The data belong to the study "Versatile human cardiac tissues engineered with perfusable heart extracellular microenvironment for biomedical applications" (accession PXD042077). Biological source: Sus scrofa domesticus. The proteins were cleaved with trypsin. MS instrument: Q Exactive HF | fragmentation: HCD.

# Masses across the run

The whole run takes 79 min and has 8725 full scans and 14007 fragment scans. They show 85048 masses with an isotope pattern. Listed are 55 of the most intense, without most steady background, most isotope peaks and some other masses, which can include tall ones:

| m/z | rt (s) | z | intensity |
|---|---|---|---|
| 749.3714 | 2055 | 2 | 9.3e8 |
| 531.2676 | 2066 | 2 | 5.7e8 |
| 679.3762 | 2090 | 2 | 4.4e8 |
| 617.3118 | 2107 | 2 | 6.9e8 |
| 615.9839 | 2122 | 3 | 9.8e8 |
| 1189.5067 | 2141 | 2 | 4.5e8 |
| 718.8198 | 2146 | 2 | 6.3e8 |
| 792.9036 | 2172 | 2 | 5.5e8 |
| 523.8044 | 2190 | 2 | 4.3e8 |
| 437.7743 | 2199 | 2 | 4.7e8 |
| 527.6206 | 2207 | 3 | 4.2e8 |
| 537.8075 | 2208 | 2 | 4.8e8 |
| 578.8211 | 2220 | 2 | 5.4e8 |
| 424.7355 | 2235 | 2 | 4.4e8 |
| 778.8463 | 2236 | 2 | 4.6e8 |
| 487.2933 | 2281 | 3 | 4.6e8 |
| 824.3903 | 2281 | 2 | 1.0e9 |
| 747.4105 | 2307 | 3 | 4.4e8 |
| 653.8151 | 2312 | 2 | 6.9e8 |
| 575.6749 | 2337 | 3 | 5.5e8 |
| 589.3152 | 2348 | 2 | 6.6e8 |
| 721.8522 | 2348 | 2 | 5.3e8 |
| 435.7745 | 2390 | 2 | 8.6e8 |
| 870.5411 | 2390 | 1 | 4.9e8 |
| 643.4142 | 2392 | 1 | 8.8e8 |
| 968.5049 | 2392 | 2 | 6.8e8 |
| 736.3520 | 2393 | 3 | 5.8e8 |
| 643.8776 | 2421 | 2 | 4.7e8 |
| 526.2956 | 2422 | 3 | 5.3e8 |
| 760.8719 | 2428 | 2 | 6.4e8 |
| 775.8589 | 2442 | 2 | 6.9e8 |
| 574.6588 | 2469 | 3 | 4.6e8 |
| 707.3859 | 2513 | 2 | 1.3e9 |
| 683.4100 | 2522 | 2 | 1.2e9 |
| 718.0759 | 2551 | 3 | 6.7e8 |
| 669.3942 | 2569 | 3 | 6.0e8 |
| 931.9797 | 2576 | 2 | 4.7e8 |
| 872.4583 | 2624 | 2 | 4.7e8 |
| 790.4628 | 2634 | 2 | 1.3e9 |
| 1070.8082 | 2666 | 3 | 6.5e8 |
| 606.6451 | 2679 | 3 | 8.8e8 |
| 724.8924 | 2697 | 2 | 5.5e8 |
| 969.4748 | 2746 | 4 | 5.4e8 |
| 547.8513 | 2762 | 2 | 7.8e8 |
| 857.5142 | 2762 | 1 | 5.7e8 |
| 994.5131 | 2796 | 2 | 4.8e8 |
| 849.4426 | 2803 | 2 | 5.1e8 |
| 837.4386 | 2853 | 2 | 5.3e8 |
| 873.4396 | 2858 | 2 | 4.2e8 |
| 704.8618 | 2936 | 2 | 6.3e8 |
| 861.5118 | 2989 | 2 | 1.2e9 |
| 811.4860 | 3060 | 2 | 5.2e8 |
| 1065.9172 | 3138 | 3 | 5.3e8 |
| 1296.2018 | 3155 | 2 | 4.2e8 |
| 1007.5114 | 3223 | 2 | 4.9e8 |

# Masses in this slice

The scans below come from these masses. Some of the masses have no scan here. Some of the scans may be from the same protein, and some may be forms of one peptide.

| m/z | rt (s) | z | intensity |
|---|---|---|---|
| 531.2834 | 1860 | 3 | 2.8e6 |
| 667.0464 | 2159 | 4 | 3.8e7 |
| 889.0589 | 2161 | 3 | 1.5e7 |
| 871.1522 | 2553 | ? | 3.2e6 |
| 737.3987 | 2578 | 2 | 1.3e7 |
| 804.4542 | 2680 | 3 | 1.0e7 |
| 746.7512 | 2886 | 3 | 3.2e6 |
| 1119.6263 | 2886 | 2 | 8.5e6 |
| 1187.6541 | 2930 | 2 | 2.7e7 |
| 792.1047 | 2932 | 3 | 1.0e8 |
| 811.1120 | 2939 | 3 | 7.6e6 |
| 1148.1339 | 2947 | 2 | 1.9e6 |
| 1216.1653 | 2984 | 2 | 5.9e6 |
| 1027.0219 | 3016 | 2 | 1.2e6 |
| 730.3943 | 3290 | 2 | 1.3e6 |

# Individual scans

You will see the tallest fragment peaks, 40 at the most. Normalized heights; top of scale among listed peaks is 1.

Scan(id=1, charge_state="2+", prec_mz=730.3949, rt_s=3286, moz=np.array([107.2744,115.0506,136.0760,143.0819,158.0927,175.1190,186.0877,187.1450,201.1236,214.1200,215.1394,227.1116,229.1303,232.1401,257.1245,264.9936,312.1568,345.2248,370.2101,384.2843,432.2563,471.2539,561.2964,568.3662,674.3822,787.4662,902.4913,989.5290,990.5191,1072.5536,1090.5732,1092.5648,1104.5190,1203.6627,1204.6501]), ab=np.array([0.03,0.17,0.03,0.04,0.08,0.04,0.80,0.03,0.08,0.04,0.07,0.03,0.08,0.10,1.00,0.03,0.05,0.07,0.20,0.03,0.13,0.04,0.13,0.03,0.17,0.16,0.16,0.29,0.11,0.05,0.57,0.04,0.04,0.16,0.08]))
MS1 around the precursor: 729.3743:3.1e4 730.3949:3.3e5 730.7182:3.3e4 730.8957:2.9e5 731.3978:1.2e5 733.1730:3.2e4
ID: [Carbamyl]-AAAITSDILESLGR (confidence 0.90)
Peak annotations: y1 175.1190, y2 232.1401, y3 345.2248, y4 432.2563, y5 561.2964, y6 674.3822, y7 787.4662, y8 902.4913, y9 989.5290, y10 1090.5732, y11 1203.6627, b1 115.0506, b2 186.0877, b3 257.1245, b4 370.2101, b5 471.2539, y10-H2O 1072.5536, a2 158.0927, a3 229.1303, int(AA) 143.0819, int(IT-CO) 187.1450, int(SL) 201.1236, int(IT) 215.1394

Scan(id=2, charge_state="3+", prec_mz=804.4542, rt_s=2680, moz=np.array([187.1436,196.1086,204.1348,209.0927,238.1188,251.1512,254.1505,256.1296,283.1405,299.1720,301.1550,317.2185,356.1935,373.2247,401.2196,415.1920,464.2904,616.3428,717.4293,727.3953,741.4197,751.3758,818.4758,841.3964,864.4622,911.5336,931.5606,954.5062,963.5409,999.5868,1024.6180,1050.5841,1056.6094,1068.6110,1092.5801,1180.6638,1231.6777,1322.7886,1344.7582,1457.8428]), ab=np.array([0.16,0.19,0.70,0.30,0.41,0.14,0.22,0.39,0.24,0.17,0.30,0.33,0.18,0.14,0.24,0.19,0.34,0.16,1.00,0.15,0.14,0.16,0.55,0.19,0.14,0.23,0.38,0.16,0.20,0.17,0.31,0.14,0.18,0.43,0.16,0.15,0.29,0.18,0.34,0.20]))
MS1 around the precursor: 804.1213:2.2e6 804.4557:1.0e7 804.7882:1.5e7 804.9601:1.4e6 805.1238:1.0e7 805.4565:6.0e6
ID: [Carbamidomethyl]-DKNALQNIILYHLTPGVFIGK (confidence 0.70)
Peak annotations: y2 204.1348, y3 317.2185, y4 464.2904, y7 717.4293, y8 818.4758, y9 931.5606, y10 1068.6110, y11 1231.6777, y11++ 616.3428, y12 1344.7582, y13 1457.8428, b2 301.1550, b3 415.1920, b8 954.5062, b10 1180.6638, b2-H2O 283.1405, int(TPG-H2O) 238.1188, int(HL) 251.1512, int(PGV) 254.1505, int(TPG) 256.1296, int(NAL) 299.1720, int(LQN) 356.1935, int(PGVF) 401.2196

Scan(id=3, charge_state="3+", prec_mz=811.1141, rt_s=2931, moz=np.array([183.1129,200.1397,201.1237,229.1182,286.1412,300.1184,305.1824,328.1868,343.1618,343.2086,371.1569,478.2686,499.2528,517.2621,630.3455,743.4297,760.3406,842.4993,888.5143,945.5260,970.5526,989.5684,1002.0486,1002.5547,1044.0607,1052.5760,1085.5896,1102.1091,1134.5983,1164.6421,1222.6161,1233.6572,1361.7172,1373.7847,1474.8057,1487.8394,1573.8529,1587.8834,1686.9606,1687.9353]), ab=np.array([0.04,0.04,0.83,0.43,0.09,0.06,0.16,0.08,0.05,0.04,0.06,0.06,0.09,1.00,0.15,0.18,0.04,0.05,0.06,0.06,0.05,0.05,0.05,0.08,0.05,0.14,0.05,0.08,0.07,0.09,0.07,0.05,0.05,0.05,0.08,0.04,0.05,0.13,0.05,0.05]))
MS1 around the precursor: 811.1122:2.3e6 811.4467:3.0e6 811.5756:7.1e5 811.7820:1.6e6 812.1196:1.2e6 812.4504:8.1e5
ID: DIVTNNGVIH[Carbamidomethyl]LIDQVLIPDSAK (confidence 0.65)
Peak annotations: y3 305.1824, y5 517.2621, y6 630.3455, y7 743.4297, y8 842.4993, y9 970.5526, y10 1085.5896, y18++ 1002.0486, y19++ 1052.5760, y20++ 1102.1091, b2 229.1182, b3 328.1868, b11 1233.6572, y2-H2O 200.1397, y5-H2O 499.2528, y19-NH3++ 1044.0607, b21-NH3++ 1134.5983, a2 201.1237, int(PDS) 300.1184, int(DQV) 343.1618, int(PDSA) 371.1569, y18++ iso1 1002.5547

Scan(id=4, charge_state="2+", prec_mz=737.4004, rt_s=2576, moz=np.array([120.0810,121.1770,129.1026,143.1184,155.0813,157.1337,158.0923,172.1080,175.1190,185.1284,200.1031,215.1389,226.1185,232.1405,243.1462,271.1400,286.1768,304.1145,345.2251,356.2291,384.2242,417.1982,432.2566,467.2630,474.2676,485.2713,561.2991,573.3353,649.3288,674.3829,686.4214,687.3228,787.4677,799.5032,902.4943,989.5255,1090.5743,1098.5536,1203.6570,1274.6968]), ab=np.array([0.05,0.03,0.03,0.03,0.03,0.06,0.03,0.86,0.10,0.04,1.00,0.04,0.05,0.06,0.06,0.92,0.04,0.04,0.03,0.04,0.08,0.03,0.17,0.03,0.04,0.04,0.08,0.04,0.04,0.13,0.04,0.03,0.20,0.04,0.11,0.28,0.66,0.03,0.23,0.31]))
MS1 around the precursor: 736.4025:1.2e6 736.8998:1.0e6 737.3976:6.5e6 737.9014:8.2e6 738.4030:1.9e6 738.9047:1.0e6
Relative to scan 1, this peptide measures about 14.01 Da heavier. Shared peaks include scan 1's y4, y5, y6, y7, y8, y9, y10 and y11. Moved by the same mass: scan 1's b2 to 200.1031, b3 to 271.1400, b4 to 384.2242, b5 to 485.2713.
ID: [Carbamidomethyl]-AAAITSDILESLGR (confidence 0.70)
Peak annotations: y1 175.1190, y2 232.1405, y3 345.2251, y4 432.2566, y5 561.2991, y6 674.3829, y7 787.4677, y8 902.4943, y9 989.5255, y10 1090.5743, y11 1203.6570, y12 1274.6968, b2 200.1031, b3 271.1400, b4 384.2242, b5 485.2713, y1-NH3 158.0923, b5-H2O 467.2630, a2 172.1080, a3 243.1462, a4 356.2291, int(AI-CO) 157.1337, int(AI) 185.1284, int(IT) 215.1389, int(AIT) 286.1768, int(TSD) 304.1145, int(ITSD) 417.1982

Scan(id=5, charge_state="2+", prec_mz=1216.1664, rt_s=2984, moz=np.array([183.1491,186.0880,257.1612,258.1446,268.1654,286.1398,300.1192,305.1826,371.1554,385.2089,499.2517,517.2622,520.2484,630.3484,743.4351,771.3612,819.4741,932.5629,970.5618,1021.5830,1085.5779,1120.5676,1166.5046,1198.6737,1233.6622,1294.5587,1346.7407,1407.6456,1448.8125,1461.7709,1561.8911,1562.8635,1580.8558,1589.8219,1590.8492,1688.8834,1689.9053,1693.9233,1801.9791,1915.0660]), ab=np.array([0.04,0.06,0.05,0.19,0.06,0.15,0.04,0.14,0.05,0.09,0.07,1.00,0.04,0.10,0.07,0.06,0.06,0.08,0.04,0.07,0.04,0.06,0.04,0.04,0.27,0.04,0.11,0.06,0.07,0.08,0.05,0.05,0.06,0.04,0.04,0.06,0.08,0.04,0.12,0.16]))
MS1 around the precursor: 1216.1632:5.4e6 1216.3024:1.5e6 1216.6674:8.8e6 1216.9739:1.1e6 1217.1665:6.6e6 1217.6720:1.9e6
ID: [Carbamidomethyl]-DIVTNNGVIHLIDQVLIPDSAK (confidence 0.55); alternatively D[Carbamidomethyl]IVTNNGVIHLIDQVLIPDSAK (confidence 0.10)
These differ only in where the modification sits.
Peak annotations under the best match: y3 305.1826, y5 517.2622, y6 630.3484, y7 743.4351, y9 970.5618, y10 1085.5779, y11 1198.6737, y13 1448.8125, y14 1561.8911, b2 286.1398, b3 385.2089, b7 771.3612, b10 1120.5676, b11 1233.6622, b12 1346.7407, b13 1461.7709, b14 1589.8219, b15 1688.8834, b16 1801.9791, b17 1915.0660, y5-H2O 499.2517, a2 258.1446, int(PDS) 300.1192, int(PDSA) 371.1554

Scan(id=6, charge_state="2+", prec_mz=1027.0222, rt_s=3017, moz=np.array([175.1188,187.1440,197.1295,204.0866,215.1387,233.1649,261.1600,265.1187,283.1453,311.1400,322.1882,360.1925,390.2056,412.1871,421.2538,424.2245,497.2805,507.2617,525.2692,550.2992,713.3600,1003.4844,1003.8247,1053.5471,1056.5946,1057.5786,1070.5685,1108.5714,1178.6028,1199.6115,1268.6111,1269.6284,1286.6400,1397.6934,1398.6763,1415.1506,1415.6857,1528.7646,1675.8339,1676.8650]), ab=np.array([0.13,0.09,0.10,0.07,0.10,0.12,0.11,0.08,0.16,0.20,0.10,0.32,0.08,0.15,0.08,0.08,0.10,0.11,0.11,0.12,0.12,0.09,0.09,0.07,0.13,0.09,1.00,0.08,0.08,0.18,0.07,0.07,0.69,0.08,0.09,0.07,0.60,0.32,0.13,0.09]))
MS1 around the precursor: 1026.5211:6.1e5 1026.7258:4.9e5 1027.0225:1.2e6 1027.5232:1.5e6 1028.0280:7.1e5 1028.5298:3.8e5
ID: LTYFLESEPFLYEVFR (confidence 0.99)
Peak annotations: y1 175.1188, y2 322.1882, y3 421.2538, y4 550.2992, y5 713.3600, y8 1070.5685, y9 1199.6115, y10 1286.6400, y11 1415.6857, y12 1528.7646, y13 1675.8339, b2 215.1387, b4 525.2692, y8-NH3 1053.5471, y10-NH3 1269.6284, b2-H2O 197.1295, b3-H2O 360.1925, b4-H2O 507.2617, a2 187.1440, int(FL-CO) 233.1649, int(FL) 261.1600, int(TY) 265.1187, int(YF-CO) 283.1453, int(YF) 311.1400, int(TYF) 412.1871, int(YFL) 424.2245

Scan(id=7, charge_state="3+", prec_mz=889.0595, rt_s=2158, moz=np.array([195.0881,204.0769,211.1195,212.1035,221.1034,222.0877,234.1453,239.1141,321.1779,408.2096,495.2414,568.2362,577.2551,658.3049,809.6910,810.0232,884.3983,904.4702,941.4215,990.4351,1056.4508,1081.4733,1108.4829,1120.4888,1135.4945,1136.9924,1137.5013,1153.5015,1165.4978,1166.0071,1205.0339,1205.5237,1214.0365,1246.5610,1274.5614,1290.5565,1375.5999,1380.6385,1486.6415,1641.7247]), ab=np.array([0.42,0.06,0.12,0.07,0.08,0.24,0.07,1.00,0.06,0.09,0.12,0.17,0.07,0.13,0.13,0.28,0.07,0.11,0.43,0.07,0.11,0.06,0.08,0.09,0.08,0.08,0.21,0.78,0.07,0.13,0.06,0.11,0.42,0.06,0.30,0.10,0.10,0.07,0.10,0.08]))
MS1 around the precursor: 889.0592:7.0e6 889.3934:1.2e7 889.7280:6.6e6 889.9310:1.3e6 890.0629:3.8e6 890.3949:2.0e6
ID: THPGGPGSDFAGFFHPDGPEYSSSSK (confidence 0.99)
Peak annotations: y2 234.1453, y3 321.1779, y4 408.2096, y5 495.2414, y6 658.3049, y8 884.3983, y9 941.4215, y10 1056.4508, y11 1153.5015, y11++ 577.2551, y12 1290.5565, y15 1641.7247, y21++ 1108.4829, y22++ 1136.9924, y23++ 1165.4978, y24++ 1214.0365, y24+++ 809.6910, b2 239.1141, b12 1081.4733, b14 1375.5999, y11-H2O 1135.4945, y24-H2O++ 1205.0339, y24-NH3++ 1205.5237, b2-H2O 221.1034, a2 211.1195, int(PGG) 212.1035, y24+++ iso1 810.0232, y22++ iso1 1137.5013, y23++ iso1 1166.0071

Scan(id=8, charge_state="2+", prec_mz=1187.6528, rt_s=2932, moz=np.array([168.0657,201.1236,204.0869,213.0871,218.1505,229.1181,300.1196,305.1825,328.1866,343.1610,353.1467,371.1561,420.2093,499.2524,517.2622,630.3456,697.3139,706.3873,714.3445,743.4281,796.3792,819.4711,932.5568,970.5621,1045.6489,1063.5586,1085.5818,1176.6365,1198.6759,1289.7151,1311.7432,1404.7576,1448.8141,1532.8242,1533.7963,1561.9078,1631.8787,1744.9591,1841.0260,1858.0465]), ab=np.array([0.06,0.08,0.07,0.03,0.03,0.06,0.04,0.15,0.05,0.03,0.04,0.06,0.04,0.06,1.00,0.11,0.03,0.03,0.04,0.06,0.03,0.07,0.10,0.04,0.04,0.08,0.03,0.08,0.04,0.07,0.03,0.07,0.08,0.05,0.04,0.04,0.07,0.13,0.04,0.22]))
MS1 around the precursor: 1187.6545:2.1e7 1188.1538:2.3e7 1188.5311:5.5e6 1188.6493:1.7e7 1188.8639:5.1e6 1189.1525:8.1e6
ID: DIVTNNGVIHLIDQVLIPDSAK (confidence 0.99)
Peak annotations: y2 218.1505, y3 305.1825, y4 420.2093, y5 517.2622, y6 630.3456, y7 743.4281, y9 970.5621, y10 1085.5818, y11 1198.6759, y12 1311.7432, y13 1448.8141, y14 1561.9078, b2 229.1181, b3 328.1866, b7 714.3445, b10 1063.5586, b11 1176.6365, b12 1289.7151, b13 1404.7576, b14 1532.8242, b15 1631.8787, b16 1744.9591, b17 1858.0465, y5-H2O 499.2524, b7-NH3 697.3139, b8-NH3 796.3792, b17-NH3 1841.0260, a2 201.1236, int(PD) 213.0871, int(PDS) 300.1196, int(DQV) 343.1610, int(PDSA) 371.1561

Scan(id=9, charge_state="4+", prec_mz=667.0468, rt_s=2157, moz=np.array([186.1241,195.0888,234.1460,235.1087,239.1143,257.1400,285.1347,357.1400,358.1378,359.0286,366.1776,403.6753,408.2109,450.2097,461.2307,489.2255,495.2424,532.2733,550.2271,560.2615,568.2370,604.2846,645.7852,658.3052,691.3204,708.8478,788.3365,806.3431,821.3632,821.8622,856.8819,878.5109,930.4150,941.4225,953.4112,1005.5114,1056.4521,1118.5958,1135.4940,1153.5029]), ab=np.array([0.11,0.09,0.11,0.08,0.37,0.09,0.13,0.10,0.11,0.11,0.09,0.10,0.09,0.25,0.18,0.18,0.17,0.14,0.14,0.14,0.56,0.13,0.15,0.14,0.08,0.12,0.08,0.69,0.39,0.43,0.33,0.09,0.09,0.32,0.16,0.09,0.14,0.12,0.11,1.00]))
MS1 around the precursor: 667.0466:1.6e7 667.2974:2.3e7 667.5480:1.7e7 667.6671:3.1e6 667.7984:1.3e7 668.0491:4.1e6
The same neutral mass as scan 7, in a different charge state and at about the same time. Shared peaks include scan 7's b2, y2, y4, y5, y6, y9, y10 and y11.
ID: THPGGPGSDFAGFFHPDGPEYSSSSK (confidence 0.99)
Peak annotations: y2 234.1460, y4 408.2109, y5 495.2424, y6 658.3052, y9 941.4225, y10 1056.4521, y11 1153.5029, y12++ 645.7852, y15++ 821.3632, y16++ 856.8819, y17++ 930.4150, b2 239.1143, b5 450.2097, b7 604.2846, b8 691.3204, b9 806.3431, b9++ 403.6753, b10 953.4112, y11-H2O 1135.4940, b9-H2O 788.3365, int(FH-CO) 257.1400, int(FH) 285.1347, int(PGSD) 357.1400, int(PGGPG) 366.1776, int(GFFH) 489.2255, y15++ iso1 821.8622

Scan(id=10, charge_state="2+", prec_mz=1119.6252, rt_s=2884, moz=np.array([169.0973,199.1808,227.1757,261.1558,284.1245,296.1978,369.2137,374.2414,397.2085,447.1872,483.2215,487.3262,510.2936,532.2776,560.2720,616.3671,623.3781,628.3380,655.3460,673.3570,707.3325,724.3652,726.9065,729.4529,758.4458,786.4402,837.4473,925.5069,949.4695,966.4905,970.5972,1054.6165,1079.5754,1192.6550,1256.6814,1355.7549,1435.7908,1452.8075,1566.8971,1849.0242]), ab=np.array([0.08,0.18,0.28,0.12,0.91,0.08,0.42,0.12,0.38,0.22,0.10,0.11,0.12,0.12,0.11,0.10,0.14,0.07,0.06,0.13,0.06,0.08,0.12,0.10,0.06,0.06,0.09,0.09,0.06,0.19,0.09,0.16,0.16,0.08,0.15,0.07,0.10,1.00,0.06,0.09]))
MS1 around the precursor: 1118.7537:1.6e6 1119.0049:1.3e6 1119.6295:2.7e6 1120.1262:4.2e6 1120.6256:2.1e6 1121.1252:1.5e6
ID: LLYPADIPVGNDQLLEILNK (confidence 0.99)
Peak annotations: y2 261.1558, y3 374.2414, y4 487.3262, y5 616.3671, y6 729.4529, y8 970.5972, y11 1256.6814, y12 1355.7549, y13 1452.8075, y13++ 726.9065, y17 1849.0242, b2 227.1757, b6 673.3570, b7 786.4402, y13-NH3 1435.7908, b6-H2O 655.3460, a2 199.1808, a7 758.4458, int(PA) 169.0973, int(PAD) 284.1245, int(PADI) 397.2085, int(YPAD) 447.1872, int(PVGND) 483.2215

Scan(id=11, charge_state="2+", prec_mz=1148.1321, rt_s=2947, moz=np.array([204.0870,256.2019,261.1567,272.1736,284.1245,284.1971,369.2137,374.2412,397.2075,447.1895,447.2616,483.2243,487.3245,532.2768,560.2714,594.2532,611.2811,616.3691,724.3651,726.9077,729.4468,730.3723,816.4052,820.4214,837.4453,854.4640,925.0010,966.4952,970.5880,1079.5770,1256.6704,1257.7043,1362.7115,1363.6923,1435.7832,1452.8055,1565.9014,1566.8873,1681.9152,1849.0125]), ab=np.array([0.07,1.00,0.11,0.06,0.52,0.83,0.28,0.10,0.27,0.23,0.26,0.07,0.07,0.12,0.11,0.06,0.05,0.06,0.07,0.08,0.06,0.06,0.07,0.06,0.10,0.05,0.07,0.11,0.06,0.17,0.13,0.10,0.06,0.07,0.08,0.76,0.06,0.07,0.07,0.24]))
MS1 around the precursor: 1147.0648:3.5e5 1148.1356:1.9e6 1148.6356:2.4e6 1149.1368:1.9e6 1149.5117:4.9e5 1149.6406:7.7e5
Against scan 10, this peptide measures about 57.01 Da heavier. Recurring here: that scan's y4, y5, y6, y8, y11, y13, y13++ and y17. Shifted by that mass: scan 10's b2 to 284.1971, b6 to 730.3723.
ID: [Carbamidomethyl]-LLYPADIPVGNDQLLEILNK (confidence 0.70)
Peak annotations: y2 261.1567, y3 374.2412, y4 487.3245, y5 616.3691, y6 729.4468, y8 970.5880, y11 1256.6704, y13 1452.8055, y13++ 726.9077, y14 1565.9014, y17 1849.0125, y17++ 925.0010, b2 284.1971, b3 447.2616, b6 730.3723, y13-NH3 1435.7832, a2 256.2019, int(PAD) 284.1245, int(PADI) 397.2075, int(YPAD) 447.1895, int(PVGND) 483.2243, int(PVGNDQ) 611.2811

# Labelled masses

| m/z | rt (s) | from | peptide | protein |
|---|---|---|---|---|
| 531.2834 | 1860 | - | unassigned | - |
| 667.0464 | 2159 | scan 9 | THPGGPGSDFAGFFHPDGPEYSSSSK | a variant or close relative of Fibrinogen alpha chain (A0A8D1JIP8) |
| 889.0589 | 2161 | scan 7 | THPGGPGSDFAGFFHPDGPEYSSSSK | a variant or close relative of Fibrinogen alpha chain (A0A8D1JIP8) |
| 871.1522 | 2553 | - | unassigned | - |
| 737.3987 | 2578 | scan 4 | [Carbamidomethyl]-AAAITSDILESLGR (uncertain) | POSTN, if the peptide is right |
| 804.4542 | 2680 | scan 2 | [Carbamidomethyl]-DKNALQNIILYHLTPGVFIGK (uncertain) | POSTN, if the peptide is right |
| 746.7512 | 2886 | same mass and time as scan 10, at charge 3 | LLYPADIPVGNDQLLEILNK | POSTN |
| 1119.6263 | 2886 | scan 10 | LLYPADIPVGNDQLLEILNK | POSTN |
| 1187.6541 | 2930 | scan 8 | DIVTNNGVIHLIDQVLIPDSAK | POSTN |
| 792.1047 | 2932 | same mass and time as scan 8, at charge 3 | DIVTNNGVIHLIDQVLIPDSAK | POSTN |
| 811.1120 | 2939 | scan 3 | DIVTNNGVIH[Carbamidomethyl]LIDQVLIPDSAK (uncertain) | POSTN, if the peptide is right |
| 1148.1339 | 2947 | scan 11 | [Carbamidomethyl]-LLYPADIPVGNDQLLEILNK (uncertain) | POSTN, if the peptide is right |
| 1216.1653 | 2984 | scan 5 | [Carbamidomethyl]-DIVTNNGVIHLIDQVLIPDSAK (uncertain) | POSTN, if the peptide is right |
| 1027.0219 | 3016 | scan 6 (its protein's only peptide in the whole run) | LTYFLESEPFLYEVFR | POPDC1 (rests on one peptide) |
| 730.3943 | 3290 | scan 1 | [Carbamyl]-AAAITSDILESLGR | POSTN |

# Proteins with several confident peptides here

- Scans 1, 8 and 10: 3 peptides of Periostin (POSTN, A0A8D1DPX1). These scans cover residues 252-265, 350-371 and 627-646 of its 902 residues. Scans 2, 3, 4, 5 and 11 may belong here too.